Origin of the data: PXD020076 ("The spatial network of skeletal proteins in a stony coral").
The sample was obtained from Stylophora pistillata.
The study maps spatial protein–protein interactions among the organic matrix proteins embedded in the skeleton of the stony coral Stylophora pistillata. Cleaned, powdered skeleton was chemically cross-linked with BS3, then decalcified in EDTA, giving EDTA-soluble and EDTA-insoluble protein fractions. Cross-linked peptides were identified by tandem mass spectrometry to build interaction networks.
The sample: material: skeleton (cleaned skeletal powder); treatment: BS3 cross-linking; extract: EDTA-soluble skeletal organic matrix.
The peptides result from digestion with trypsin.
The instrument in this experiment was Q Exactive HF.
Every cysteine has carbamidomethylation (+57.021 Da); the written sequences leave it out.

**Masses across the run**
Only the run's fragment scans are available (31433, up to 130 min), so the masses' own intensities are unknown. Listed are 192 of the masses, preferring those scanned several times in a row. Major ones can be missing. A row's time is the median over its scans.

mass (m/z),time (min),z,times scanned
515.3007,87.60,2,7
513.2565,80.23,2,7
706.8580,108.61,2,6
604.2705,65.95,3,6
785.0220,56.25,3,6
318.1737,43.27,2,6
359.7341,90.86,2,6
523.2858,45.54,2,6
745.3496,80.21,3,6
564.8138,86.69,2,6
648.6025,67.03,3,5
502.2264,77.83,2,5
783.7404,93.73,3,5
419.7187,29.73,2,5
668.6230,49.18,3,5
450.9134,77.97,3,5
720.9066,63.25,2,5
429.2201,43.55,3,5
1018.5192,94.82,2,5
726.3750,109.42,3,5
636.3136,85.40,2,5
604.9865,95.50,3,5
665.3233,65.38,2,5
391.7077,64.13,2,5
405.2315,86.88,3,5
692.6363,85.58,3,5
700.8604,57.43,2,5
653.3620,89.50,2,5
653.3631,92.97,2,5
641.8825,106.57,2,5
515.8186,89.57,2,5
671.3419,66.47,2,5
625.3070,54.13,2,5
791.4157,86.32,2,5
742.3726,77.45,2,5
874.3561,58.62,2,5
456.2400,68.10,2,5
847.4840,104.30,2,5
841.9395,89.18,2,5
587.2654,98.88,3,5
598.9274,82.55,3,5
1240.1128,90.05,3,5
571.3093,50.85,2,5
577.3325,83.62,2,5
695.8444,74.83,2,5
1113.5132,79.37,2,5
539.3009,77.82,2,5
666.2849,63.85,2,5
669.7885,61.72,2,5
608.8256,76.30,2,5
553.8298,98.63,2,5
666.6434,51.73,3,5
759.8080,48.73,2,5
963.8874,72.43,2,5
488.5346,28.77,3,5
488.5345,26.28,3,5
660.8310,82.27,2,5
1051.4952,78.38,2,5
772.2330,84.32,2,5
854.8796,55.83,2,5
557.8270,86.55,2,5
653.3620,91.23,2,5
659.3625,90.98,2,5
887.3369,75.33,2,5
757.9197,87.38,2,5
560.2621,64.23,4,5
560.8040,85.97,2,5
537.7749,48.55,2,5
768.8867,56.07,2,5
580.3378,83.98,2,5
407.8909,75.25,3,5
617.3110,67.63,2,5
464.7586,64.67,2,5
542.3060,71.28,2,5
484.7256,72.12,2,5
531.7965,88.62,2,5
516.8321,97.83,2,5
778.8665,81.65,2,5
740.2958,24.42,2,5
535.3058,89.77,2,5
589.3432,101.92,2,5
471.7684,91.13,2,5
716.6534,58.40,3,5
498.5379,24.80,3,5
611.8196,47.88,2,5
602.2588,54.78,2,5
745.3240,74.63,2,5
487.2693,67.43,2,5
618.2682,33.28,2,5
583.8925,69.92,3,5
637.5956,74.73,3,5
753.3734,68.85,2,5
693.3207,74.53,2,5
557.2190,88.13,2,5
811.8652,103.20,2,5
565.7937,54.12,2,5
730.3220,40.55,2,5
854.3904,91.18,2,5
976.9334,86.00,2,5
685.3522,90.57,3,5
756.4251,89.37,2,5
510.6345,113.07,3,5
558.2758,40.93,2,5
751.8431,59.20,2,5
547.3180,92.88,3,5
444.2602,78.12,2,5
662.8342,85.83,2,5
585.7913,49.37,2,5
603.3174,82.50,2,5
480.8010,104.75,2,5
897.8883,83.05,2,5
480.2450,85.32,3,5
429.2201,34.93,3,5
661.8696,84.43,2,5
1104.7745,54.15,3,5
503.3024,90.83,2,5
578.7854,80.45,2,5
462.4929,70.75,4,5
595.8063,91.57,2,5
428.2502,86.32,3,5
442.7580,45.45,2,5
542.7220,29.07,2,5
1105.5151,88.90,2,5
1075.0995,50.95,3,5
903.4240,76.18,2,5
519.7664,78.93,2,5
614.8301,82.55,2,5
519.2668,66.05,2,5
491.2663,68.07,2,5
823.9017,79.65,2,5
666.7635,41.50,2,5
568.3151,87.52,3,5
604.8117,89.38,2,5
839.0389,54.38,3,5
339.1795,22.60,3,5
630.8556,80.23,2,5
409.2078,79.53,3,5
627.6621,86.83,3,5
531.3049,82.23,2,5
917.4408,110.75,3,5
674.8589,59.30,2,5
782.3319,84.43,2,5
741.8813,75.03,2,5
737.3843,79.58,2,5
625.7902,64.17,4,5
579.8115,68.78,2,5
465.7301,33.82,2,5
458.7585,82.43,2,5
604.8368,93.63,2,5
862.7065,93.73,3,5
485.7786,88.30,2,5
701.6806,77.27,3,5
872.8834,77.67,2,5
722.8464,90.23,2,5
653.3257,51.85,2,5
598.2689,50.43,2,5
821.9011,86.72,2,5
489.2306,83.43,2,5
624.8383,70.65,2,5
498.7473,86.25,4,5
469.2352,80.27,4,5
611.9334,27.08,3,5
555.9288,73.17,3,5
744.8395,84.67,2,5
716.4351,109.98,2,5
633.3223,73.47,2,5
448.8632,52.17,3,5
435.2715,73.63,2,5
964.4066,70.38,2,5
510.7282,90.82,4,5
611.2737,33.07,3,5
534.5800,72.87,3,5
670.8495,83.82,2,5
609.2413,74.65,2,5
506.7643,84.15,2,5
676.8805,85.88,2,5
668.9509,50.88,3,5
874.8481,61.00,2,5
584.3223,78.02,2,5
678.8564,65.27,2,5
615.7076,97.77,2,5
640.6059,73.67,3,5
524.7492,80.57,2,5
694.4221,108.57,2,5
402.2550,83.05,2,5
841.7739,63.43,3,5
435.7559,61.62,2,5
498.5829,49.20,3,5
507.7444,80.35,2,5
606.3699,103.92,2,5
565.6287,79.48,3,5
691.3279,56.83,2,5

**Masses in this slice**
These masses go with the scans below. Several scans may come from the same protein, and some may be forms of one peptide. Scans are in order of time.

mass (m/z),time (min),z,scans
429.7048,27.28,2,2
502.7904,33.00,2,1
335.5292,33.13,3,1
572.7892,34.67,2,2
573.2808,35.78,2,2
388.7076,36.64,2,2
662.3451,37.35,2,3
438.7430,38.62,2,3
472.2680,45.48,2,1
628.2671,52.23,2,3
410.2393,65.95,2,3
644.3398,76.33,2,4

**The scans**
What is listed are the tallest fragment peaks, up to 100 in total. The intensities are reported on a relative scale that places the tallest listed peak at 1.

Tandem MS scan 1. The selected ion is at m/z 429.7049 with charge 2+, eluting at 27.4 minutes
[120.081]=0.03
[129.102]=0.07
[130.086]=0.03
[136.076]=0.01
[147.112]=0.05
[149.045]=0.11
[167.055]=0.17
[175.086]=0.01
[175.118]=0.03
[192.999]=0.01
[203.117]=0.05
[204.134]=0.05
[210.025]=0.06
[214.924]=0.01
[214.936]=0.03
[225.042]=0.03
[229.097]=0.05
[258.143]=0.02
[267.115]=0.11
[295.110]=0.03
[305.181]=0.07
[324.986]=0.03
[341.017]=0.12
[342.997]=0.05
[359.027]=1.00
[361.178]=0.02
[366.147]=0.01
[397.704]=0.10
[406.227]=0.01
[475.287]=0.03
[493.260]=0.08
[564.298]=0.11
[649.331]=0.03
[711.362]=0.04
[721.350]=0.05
Ion assignments: 120.081 (F immonium) | 129.102 (y1-H2O) | 130.086 (y1-NH3) | 147.112 (y1) | 204.134 (y2) | 267.115 (a2) | 295.110 (b2) | 305.181 (y3) | 366.147 (b3) | 397.704 (precursor-CH4SO^2) | 406.227 (y4) | 493.260 (y5) | 564.298 (y6) | 711.362 (y7)
Suggested sequence: M[Oxidation]FASTTGK
Est. probability: 0.99
Protein: a variant or close relative of MAM and LDL-receptor class A domain-containing protein 1 (MALRD1, A0A2B4S394)

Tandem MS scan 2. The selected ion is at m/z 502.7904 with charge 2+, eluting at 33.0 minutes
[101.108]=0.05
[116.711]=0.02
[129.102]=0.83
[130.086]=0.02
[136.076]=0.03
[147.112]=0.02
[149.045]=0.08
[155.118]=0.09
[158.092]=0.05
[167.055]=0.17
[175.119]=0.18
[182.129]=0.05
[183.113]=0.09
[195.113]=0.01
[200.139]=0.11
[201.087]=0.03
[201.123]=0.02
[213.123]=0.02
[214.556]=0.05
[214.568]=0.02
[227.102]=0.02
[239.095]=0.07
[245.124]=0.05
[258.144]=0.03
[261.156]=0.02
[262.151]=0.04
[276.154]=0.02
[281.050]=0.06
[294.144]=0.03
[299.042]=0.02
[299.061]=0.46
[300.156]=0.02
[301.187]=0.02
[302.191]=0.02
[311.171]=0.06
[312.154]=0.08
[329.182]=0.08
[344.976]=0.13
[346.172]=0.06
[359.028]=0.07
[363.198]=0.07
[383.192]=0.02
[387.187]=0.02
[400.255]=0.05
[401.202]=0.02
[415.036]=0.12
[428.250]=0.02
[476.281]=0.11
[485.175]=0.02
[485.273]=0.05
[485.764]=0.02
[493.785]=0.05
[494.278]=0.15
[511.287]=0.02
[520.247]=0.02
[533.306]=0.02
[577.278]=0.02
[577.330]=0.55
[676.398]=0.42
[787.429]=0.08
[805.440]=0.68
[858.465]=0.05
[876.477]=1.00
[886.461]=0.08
Ion assignments: 101.108 (a1) | 158.092 (y1-NH3) | 175.119 (y1) | 182.129 (b2-H2O) | 183.113 (b2-NH3) | 200.139 (b2) | 201.087 (internal AE) | 201.123 (internal VT) | 245.124 (y2-NH3) | 262.151 (y2) | 300.156 (internal AEV) | 301.187 (a3) | 311.171 (b3-H2O) | 312.154 (b3-NH3) | 329.182 (b3) | 346.172 (y3-NH3) | 363.198 (y3) | 400.255 (a4) | 401.202 (internal AEVT) | 428.250 (b4) | 476.281 (y4) | 493.785 (precursor-H2O^2) | 494.278 (precursor-NH3^2) | 511.287 (b5-H2O) | 577.330 (y5) | 676.398 (y6) | 787.429 (y7-H2O) | 805.440 (y7) | 858.465 (y8-H2O) | 876.477 (y8)
Suggested sequence: KAEVTITSR
Est. probability: 0.99
Protein: a variant or close relative of MAM and LDL-receptor class A domain-containing protein 1 (MALRD1, A0A2B4S394)

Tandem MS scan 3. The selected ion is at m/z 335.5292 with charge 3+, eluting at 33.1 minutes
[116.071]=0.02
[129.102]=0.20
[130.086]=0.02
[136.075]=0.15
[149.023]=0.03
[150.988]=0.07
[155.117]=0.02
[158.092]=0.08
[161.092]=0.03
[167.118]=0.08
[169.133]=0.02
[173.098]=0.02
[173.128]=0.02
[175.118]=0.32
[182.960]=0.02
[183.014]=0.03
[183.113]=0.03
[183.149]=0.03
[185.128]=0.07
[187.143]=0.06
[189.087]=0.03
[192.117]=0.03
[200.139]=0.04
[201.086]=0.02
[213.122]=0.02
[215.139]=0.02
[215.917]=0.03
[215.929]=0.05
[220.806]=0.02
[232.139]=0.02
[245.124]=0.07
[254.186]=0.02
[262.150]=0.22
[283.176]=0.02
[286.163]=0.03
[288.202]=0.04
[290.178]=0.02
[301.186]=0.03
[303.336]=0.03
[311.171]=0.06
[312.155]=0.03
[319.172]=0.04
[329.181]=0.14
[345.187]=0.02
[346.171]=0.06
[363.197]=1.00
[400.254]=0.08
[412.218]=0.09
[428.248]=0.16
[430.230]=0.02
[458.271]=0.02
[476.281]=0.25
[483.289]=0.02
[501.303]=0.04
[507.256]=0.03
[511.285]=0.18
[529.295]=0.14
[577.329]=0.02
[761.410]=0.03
The same neutral mass as scan 2, at another charge and at about the same time. The peaks in common include scan 2's b2, b3, b4, y1, y2, y3, y4 and y5.
Ion assignments: 158.092 (y1-NH3) | 161.092 (internal TS-CO) | 173.098 (y3-H2O^2) | 175.118 (y1) | 183.113 (b2-NH3) | 187.143 (internal TI-CO) | 189.087 (internal TS) | 200.139 (b2) | 201.086 (internal AE) | 215.139 (internal TI) | 245.124 (y2-NH3) | 262.150 (y2) | 301.186 (a3) | 311.171 (b3-H2O) | 312.155 (b3-NH3) | 329.181 (b3) | 345.187 (y3-H2O) | 346.171 (y3-NH3) | 363.197 (y3) | 400.254 (a4) | 428.248 (b4) | 430.230 (y8-NH3^2) | 458.271 (y4-H2O) | 476.281 (y4) | 501.303 (a5) | 511.285 (b5-H2O) | 529.295 (b5) | 577.329 (y5)
Suggested sequence: KAEVTITSR
Est. probability: 0.99
Protein: a variant or close relative of MAM and LDL-receptor class A domain-containing protein 1 (MALRD1, A0A2B4S394)

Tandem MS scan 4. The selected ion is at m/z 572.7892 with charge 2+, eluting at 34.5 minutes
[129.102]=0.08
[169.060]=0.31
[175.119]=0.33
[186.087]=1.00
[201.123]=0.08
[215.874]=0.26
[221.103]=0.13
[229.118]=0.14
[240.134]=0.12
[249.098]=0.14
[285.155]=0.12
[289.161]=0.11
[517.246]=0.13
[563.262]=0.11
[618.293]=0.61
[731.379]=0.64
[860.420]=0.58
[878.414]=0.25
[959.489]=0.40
Ion assignments: 169.060 (b2-NH3) | 175.119 (y1) | 186.087 (b2) | 201.123 (internal VE-CO) | 229.118 (internal VE) | 285.155 (b3) | 289.161 (y2) | 517.246 (y4) | 618.293 (y5) | 731.379 (y6) | 860.420 (y7) | 959.489 (y8)
Suggested sequence: GQVELTNNNR
Est. probability: 0.99
Protein: MAM and LDL-receptor class A domain-containing protein 1 (MALRD1, A0A2B4S394)

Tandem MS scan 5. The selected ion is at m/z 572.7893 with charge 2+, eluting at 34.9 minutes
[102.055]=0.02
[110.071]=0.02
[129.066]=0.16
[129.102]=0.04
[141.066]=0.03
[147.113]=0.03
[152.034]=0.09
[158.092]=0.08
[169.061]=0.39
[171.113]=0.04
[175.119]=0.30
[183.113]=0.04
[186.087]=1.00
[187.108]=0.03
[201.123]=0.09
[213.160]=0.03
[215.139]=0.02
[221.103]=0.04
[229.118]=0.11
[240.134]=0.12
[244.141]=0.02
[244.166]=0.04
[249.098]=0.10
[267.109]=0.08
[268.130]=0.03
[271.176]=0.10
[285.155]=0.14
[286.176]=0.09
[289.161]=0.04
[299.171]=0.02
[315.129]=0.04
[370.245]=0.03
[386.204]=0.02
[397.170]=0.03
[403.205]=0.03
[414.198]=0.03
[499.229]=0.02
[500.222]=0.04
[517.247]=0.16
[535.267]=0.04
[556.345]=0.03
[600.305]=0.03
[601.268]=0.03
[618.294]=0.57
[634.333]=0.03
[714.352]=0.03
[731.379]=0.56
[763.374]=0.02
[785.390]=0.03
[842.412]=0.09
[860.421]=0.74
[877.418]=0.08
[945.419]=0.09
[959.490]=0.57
Same precursor as scan 4 and at about the same time. Shared peaks include scan 4's b3, y1, y2, y4, y5, y6, y7 and y8.
Ion assignments: 102.055 (E immonium) | 158.092 (a2) | 169.061 (b2-NH3) | 175.119 (y1) | 186.087 (b2) | 201.123 (internal VE-CO) | 215.139 (internal LT) | 229.118 (internal VE) | 268.130 (b3-NH3) | 285.155 (b3) | 289.161 (y2) | 386.204 (a4) | 397.170 (b4-NH3) | 403.205 (y3) | 414.198 (b4) | 500.222 (y4-NH3) | 517.247 (y4) | 535.267 (y9-H2O^2) | 601.268 (y5-NH3) | 618.294 (y5) | 714.352 (y6-NH3) | 731.379 (y6) | 842.412 (y7-H2O) | 860.421 (y7) | 959.490 (y8)
Suggested sequence: GQVELTNNNR
Est. probability: 0.99
Protein: MAM and LDL-receptor class A domain-containing protein 1 (MALRD1, A0A2B4S394)

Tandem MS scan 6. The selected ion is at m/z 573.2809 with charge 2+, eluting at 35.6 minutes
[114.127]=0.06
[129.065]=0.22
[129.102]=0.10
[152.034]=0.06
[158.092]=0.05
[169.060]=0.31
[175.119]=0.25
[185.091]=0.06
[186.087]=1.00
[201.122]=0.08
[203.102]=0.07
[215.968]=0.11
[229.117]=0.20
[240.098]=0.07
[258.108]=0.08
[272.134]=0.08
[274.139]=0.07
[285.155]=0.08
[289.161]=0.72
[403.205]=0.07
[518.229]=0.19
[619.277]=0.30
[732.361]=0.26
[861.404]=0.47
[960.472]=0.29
Compared with scan 5, the neutral mass is about 0.98 Da heavier. Shared peaks include scan 5's b2, b3, y1 and y2. Shifted by that mass: that scan's y4 to 518.229, y5 to 619.277, y6 to 732.361, y7 to 861.404, y8 to 960.472.
Ion assignments: 158.092 (a2) | 169.060 (b2-NH3) | 175.119 (y1) | 186.087 (b2) | 201.122 (internal VE-CO) | 229.117 (internal VE) | 272.134 (y2-NH3) | 285.155 (b3) | 289.161 (y2) | 518.229 (y4) | 619.277 (y5) | 732.361 (y6) | 861.404 (y7) | 960.472 (y8)
Suggested sequence: GQVELTNN[Deamidated]NR
Est. probability: 0.75
Also possible: GQVELTN[Deamidated]NNR (confidence 0.20)
Same sequence; the site is what is uncertain.
Protein: MAM and LDL-receptor class A domain-containing protein 1 (MALRD1, A0A2B4S394)

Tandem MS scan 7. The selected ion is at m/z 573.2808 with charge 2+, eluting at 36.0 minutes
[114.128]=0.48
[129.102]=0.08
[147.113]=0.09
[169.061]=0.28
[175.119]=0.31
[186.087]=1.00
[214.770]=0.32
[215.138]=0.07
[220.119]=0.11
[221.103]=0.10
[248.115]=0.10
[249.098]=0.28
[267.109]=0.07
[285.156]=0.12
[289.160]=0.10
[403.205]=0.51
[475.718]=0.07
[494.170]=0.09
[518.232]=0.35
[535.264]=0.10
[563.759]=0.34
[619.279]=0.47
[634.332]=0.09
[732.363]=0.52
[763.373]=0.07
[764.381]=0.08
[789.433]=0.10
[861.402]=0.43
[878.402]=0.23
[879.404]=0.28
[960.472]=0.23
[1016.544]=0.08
Compared with scan 5, this peptide measures about 0.98 Da heavier. The peaks in common include scan 5's b2, b3, y1, y2 and y3. Shifted by that mass: scan 5's y4 to 518.232, y5 to 619.279, y6 to 732.363, y7 to 861.402, y8 to 960.472.
Ion assignments: 169.061 (b2-NH3) | 175.119 (y1) | 186.087 (b2) | 215.138 (internal LT) | 285.156 (b3) | 289.160 (y2) | 403.205 (y3) | 518.232 (y4) | 619.279 (y5) | 732.363 (y6) | 861.402 (y7) | 960.472 (y8)
Suggested sequence: GQVELTN[Deamidated]NNR
Est. probability: 0.95
Protein: MAM and LDL-receptor class A domain-containing protein 1 (MALRD1, A0A2B4S394)

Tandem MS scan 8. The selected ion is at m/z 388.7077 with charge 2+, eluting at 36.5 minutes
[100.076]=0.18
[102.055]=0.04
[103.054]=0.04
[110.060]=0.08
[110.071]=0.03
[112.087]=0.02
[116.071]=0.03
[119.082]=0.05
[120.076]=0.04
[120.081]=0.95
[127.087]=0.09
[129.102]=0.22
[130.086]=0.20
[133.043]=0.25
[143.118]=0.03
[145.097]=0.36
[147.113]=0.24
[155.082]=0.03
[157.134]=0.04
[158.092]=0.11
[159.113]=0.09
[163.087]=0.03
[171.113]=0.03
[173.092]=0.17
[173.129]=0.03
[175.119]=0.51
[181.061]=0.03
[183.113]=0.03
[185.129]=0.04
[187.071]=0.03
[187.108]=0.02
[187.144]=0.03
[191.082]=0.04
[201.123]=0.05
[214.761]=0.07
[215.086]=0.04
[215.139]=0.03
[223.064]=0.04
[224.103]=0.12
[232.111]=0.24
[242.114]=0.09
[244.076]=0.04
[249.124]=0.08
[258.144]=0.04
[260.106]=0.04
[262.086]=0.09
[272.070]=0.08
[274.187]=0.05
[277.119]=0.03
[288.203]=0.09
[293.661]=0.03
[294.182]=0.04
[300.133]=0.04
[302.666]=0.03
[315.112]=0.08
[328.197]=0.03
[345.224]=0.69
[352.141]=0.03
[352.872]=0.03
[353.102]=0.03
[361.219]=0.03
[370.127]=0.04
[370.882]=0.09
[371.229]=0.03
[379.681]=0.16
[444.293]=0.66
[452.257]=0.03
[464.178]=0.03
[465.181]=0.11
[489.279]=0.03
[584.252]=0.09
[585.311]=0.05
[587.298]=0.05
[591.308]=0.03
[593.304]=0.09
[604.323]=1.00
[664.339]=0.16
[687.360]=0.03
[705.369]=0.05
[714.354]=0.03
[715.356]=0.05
Ion assignments: 112.087 (R-NH3 immonium) | 133.043 (C(cam) immonium) | 143.118 (internal GL-CO) | 145.097 (a2) | 155.082 (b2-H2O) | 158.092 (y1-NH3) | 171.113 (internal GL) | 173.092 (b2) | 175.119 (y1) | 232.111 (internal CV-CO) | 244.076 (internal TC-H2O) | 260.106 (internal CV) | 262.086 (internal TC) | 288.203 (y2) | 302.666 (y5^2) | 315.112 (b3-H2O) | 328.197 (y3-NH3) | 345.224 (y3) | 444.293 (y4) | 587.298 (y5-NH3) | 604.323 (y5) | 687.360 (y6-H2O) | 705.369 (y6)
Suggested sequence: ATCVGLR
Est. probability: 0.99
Protein: a variant or close relative of MAM and LDL-receptor class A domain-containing protein 1 (MALRD1, A0A2B4S394)

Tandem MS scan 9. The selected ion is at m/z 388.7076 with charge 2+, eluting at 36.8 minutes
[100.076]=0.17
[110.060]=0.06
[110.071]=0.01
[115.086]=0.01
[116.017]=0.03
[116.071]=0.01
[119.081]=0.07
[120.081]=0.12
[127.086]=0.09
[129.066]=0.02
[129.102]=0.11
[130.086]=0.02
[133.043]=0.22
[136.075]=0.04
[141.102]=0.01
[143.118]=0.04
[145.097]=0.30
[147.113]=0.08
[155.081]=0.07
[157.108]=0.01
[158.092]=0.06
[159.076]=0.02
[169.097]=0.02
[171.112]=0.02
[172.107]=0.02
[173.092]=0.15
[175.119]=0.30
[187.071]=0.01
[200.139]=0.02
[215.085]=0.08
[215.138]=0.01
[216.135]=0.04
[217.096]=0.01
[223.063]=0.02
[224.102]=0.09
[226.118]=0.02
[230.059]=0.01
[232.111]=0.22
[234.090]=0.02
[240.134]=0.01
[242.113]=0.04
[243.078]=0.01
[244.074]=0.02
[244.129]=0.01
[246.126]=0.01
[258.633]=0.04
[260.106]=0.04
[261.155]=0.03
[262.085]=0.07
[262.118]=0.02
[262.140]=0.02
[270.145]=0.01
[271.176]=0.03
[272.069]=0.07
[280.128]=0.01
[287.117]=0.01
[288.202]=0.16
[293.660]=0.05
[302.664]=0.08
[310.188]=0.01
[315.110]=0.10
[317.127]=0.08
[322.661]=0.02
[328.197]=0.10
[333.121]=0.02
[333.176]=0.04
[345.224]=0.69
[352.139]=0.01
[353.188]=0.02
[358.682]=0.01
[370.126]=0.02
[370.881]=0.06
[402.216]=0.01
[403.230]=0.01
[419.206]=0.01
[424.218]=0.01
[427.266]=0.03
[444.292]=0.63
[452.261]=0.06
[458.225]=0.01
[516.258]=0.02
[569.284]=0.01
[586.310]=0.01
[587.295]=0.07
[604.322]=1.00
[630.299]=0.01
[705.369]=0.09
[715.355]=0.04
Same precursor as scan 8 and at about the same time. Recurring here: scan 8's b2, y1, y2, y3, y4, y5, y5^2 and y6.
Ion assignments: 133.043 (C(cam) immonium) | 143.118 (internal GL-CO) | 145.097 (a2) | 155.081 (b2-H2O) | 157.108 (y1-H2O) | 158.092 (y1-NH3) | 171.112 (internal GL) | 173.092 (b2) | 175.119 (y1) | 232.111 (internal CV-CO) | 234.090 (internal TC-CO) | 244.074 (internal TC-H2O) | 260.106 (internal CV) | 262.085 (internal TC) | 271.176 (y2-NH3) | 288.202 (y2) | 302.664 (y5^2) | 315.110 (b3-H2O) | 317.127 (internal CVG) | 328.197 (y3-NH3) | 333.121 (b3) | 345.224 (y3) | 353.188 (y6^2) | 427.266 (y4-NH3) | 444.292 (y4) | 587.295 (y5-NH3) | 604.322 (y5) | 705.369 (y6)
Suggested sequence: ATCVGLR
Est. probability: 0.99
Protein: a variant or close relative of MAM and LDL-receptor class A domain-containing protein 1 (MALRD1, A0A2B4S394)

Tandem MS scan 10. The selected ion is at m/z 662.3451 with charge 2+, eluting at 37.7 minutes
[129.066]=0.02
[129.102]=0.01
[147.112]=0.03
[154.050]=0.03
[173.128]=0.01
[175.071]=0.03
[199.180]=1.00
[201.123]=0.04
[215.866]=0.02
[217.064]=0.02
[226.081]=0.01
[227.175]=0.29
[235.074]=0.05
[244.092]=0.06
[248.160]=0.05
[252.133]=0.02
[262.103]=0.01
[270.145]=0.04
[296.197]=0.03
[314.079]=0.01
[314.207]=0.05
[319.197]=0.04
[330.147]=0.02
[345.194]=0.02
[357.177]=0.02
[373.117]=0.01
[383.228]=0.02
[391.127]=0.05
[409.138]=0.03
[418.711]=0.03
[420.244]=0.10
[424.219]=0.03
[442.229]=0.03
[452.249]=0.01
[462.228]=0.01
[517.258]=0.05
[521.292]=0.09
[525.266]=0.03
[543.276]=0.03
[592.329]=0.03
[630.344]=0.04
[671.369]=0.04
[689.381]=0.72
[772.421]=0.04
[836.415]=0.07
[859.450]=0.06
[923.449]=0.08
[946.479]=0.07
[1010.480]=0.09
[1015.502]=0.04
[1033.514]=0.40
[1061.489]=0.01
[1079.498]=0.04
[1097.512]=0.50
Ion assignments: 129.102 (y1-H2O) | 147.112 (y1) | 173.128 (internal IS-CO) | 175.071 (internal SS) | 199.180 (a2) | 201.123 (internal IS) | 217.064 (internal SM[Oxidation]-H2O) | 227.175 (b2) | 235.074 (internal SM[Oxidation]) | 244.092 (internal SSS-H2O) | 248.160 (y2) | 252.133 (internal PAT-H2O) | 262.103 (internal SSS) | 270.145 (internal PAT) | 296.197 (b3-H2O) | 314.207 (b3) | 319.197 (y3) | 345.194 (y7^2) | 383.228 (b4-H2O) | 409.138 (internal SSSM[Oxidation]) | 418.711 (y8^2) | 420.244 (y4) | 442.229 (internal PATTA) | 462.228 (y9^2) | 521.292 (y5) | 543.276 (internal PATTAT) | 592.329 (y6) | 630.344 (precursor-CH4SO^2) | 671.369 (y7-H2O) | 689.381 (y7) | 772.421 (y8-CH4SO) | 836.415 (y8) | 859.450 (y9-CH4SO) | 923.449 (y9) | 946.479 (y10-CH4SO) | 1010.480 (y10) | 1033.514 (y11-CH4SO) | 1079.498 (y11-H2O) | 1097.512 (y11)
Suggested sequence: LISSSM[Oxidation]PATTATK
Est. probability: 0.99
Protein: MAM and LDL-receptor class A domain-containing protein 1 (MALRD1, A0A2B4S394)

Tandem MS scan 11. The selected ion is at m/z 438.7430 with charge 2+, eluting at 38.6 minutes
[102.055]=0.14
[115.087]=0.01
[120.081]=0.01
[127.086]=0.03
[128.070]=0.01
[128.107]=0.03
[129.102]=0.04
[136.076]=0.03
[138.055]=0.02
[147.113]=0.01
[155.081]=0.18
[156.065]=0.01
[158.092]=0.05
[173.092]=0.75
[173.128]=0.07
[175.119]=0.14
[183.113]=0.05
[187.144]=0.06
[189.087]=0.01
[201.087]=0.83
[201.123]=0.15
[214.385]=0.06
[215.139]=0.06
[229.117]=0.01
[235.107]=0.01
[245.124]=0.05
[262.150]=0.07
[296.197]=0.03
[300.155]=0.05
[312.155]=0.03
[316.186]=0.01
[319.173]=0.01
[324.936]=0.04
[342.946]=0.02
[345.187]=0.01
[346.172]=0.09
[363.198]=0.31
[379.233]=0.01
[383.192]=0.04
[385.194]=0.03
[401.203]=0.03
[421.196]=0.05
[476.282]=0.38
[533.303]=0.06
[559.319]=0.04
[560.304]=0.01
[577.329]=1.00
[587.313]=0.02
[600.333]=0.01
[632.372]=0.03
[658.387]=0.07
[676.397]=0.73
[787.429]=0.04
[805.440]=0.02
Relative to scan 3, this peptide measures about 128.09 Da lighter. Shared peaks include scan 3's y1, y2, y3, y4 and y5. Shifted by that mass: that scan's b3 to 201.087 (b2 here), b4 to 300.155 (b3 here), b5 to 401.203 (b4 here).
Ion assignments: 102.055 (E immonium) | 158.092 (y1-NH3) | 173.092 (a2) | 173.128 (internal VT-CO) | 175.119 (y1) | 183.113 (internal VT-H2O) | 187.144 (internal TI-CO) | 189.087 (internal TS) | 201.087 (b2) | 201.123 (internal VT) | 215.139 (internal TI) | 229.117 (internal EV) | 245.124 (y2-NH3) | 262.150 (y2) | 300.155 (b3) | 316.186 (internal TIT) | 345.187 (y3-H2O) | 346.172 (y3-NH3) | 363.198 (y3) | 383.192 (b4-H2O) | 401.203 (b4) | 476.282 (y4) | 559.319 (y5-H2O) | 560.304 (y5-NH3) | 577.329 (y5) | 658.387 (y6-H2O) | 676.397 (y6) | 787.429 (y7-H2O) | 805.440 (y7)
Suggested sequence: AEVTITSR
Est. probability: 0.99
Protein: a variant or close relative of MAM and LDL-receptor class A domain-containing protein 1 (MALRD1, A0A2B4S394)

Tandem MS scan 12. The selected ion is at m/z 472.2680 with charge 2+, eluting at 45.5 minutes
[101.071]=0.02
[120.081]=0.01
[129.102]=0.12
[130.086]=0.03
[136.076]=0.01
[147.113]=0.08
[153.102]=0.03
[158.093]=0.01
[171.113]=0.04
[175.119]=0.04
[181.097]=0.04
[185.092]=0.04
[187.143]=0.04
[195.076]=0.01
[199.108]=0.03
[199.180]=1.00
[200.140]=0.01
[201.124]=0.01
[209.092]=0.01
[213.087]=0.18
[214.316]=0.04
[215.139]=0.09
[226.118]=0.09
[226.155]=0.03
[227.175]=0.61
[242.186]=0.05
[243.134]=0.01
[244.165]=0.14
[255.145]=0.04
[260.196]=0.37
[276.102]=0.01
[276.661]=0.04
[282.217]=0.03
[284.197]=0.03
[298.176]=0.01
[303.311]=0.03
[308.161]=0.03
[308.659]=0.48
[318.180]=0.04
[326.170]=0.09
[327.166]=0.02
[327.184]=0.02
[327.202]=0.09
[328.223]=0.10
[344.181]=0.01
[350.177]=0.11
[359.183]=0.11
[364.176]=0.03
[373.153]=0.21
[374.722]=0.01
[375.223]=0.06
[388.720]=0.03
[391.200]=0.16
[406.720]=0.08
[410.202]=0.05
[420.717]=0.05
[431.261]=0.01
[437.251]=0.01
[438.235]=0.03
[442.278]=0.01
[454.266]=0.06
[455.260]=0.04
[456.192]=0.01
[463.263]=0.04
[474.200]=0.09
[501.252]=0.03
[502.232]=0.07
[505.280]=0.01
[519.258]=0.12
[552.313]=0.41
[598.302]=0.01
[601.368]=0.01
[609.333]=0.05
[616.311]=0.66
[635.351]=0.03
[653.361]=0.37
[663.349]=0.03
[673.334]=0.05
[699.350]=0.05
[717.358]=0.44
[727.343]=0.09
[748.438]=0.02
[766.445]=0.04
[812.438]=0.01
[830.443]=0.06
Ion assignments: 101.071 (Q immonium) | 129.102 (y1-H2O) | 130.086 (y1-NH3) | 147.113 (y1) | 171.113 (internal TP-CO) | 181.097 (internal TP-H2O) | 187.143 (internal LT-CO) | 199.108 (internal TP) | 199.180 (a2) | 215.139 (internal LT) | 226.118 (internal PQ) | 226.155 (y2-H2O) | 227.175 (b2) | 244.165 (y2) | 276.102 (internal QM[Oxidation]) | 276.661 (y5-CH4SO^2) | 308.659 (y5^2) | 327.166 (internal TPQ) | 327.184 (y6-CH4SO^2) | 327.202 (y3-CH4SO) | 328.223 (b3) | 350.177 (y6-H2O^2) | 359.183 (y6^2) | 373.153 (internal PQM[Oxidation]) | 391.200 (y3) | 406.720 (y7-H2O^2) | 455.260 (y4-CH4SO) | 463.263 (precursor-H2O^2) | 474.200 (internal TPQM[Oxidation]) | 501.252 (y4-H2O) | 502.232 (y4-NH3) | 519.258 (y4) | 552.313 (y5-CH4SO) | 616.311 (y5) | 653.361 (y6-CH4SO) | 699.350 (y6-H2O) | 717.358 (y6) | 766.445 (y7-CH4SO) | 812.438 (y7-H2O) | 830.443 (y7)
Suggested sequence: LLTPQM[Oxidation]PK
Est. probability: 0.99
Protein: MAM and LDL-receptor class A domain-containing protein 1 (MALRD1, A0A2B4S394)

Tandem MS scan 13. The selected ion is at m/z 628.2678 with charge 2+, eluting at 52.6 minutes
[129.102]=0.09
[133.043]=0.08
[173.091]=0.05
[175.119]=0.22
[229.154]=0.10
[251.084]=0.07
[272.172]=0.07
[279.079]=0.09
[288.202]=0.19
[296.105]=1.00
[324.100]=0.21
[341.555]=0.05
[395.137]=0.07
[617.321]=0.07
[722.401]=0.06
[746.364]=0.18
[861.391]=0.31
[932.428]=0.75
Ion assignments: 133.043 (a1) | 175.119 (y1) | 288.202 (y2) | 296.105 (a2) | 324.100 (b2) | 395.137 (b3) | 617.321 (y5) | 746.364 (y6) | 861.391 (y7) | 932.428 (y8)
Suggested sequence: CYADEEAELR
Est. probability: 0.99
Protein: MAM and LDL-receptor class A domain-containing protein 1 (MALRD1, A0A2B4S394)

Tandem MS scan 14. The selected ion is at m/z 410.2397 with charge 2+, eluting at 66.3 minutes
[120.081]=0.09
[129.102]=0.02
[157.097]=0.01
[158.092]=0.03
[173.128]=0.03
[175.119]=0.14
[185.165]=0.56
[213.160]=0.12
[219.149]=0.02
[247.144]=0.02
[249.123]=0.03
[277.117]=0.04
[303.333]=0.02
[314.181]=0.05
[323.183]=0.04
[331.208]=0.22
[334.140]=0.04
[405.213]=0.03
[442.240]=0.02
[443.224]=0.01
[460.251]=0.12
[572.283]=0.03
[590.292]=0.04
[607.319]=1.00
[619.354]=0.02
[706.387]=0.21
Ion assignments: 120.081 (F immonium) | 129.102 (internal GV-CO) | 157.097 (internal GV) | 158.092 (y1-NH3) | 175.119 (y1) | 185.165 (a2) | 213.160 (b2) | 219.149 (internal VF-CO) | 247.144 (internal VF) | 249.123 (internal FE-CO) | 277.117 (internal FE) | 314.181 (y3-NH3) | 331.208 (y3) | 334.140 (internal FEG) | 442.240 (y4-H2O) | 443.224 (y4-NH3) | 460.251 (y4) | 590.292 (y5-NH3) | 607.319 (y5) | 706.387 (y6)
Suggested sequence: IVFEGVR
Est. probability: 0.98
Protein: MAM and LDL-receptor class A domain-containing protein 1 (MALRD1, A0A2B4S394)

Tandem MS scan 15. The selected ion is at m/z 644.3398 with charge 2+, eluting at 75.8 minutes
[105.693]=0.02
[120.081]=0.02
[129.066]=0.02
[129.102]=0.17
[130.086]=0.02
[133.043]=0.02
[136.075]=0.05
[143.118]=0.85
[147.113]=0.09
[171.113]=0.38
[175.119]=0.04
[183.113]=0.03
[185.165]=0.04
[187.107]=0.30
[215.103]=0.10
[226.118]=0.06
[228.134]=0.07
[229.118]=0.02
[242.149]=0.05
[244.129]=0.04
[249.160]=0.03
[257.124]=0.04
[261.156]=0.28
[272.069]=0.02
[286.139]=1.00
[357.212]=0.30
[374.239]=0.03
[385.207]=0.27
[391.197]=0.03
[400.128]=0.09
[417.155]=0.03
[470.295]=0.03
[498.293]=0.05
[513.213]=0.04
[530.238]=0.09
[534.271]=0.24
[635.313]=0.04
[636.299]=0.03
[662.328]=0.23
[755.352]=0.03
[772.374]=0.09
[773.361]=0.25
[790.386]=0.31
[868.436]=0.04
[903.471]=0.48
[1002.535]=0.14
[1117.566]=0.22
Ion assignments: 129.102 (y1-H2O) | 130.086 (y1-NH3) | 133.043 (C(cam) immonium) | 143.118 (a2) | 147.113 (y1) | 171.113 (b2) | 187.107 (internal DV-CO) | 215.103 (internal DV) | 228.134 (internal IN) | 229.118 (internal ID) | 242.149 (internal IQ) | 244.129 (y2-NH3) | 257.124 (internal QQ) | 261.156 (y2) | 286.139 (b3) | 357.212 (y3-NH3) | 374.239 (y3) | 385.207 (b4) | 417.155 (internal QQC) | 470.295 (a5) | 498.293 (b5) | 530.238 (internal IQQC) | 534.271 (y4) | 662.328 (y5) | 773.361 (y6-NH3) | 790.386 (y6) | 903.471 (y7) | 1002.535 (y8) | 1117.566 (y9)
Suggested sequence: GIDVIQQCINK
Est. probability: 0.99
Protein: MAM and LDL-receptor class A domain-containing protein 1 (MALRD1, A0A2B4S394)

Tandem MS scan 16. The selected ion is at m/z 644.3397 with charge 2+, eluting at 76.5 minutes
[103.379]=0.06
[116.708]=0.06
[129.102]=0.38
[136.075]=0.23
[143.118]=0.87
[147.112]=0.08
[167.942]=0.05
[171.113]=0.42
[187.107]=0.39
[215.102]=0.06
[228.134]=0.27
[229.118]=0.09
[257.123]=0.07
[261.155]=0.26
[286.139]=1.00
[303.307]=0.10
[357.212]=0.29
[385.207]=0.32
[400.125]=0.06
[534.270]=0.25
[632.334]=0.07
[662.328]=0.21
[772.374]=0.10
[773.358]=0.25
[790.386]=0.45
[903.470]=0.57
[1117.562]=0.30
Same precursor as scan 15. Recurring here: that scan's b4, y1, y2, y4, y5, y6, y7 and y9.
Ion assignments: 129.102 (y1-H2O) | 143.118 (a2) | 147.112 (y1) | 171.113 (b2) | 187.107 (internal DV-CO) | 215.102 (internal DV) | 228.134 (internal IN) | 229.118 (internal ID) | 257.123 (internal QQ) | 261.155 (y2) | 286.139 (b3) | 357.212 (y3-NH3) | 385.207 (b4) | 534.270 (y4) | 662.328 (y5) | 773.358 (y6-NH3) | 790.386 (y6) | 903.470 (y7) | 1117.562 (y9)
Suggested sequence: GIDVIQQCINK
Est. probability: 0.99
Protein: MAM and LDL-receptor class A domain-containing protein 1 (MALRD1, A0A2B4S394)

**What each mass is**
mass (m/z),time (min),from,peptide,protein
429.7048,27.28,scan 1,M[Oxidation]FASTTGK,a variant or close relative of MALRD1
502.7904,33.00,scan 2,KAEVTITSR,a variant or close relative of MALRD1
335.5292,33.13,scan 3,KAEVTITSR,a variant or close relative of MALRD1
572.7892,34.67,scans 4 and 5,GQVELTNNNR,MALRD1
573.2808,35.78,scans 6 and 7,GQVELTN[Deamidated]NNR,MALRD1
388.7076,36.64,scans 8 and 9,ATCVGLR,a variant or close relative of MALRD1
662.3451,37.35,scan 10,LISSSM[Oxidation]PATTATK,MALRD1
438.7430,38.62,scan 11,AEVTITSR,a variant or close relative of MALRD1
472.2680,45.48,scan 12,LLTPQM[Oxidation]PK,MALRD1
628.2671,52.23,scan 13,CYADEEAELR,MALRD1
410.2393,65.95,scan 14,IVFEGVR,MALRD1
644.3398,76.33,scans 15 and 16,GIDVIQQCINK,MALRD1

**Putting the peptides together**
- Scans 1, 2, 3, 4, 5, 6, 7, 8, 9, 10, 11, 12, 13, 14, 15 and 16: 10 peptides of MAM and LDL-receptor class A domain-containing protein 1 (MALRD1, A0A2B4S394) or of its close relatives.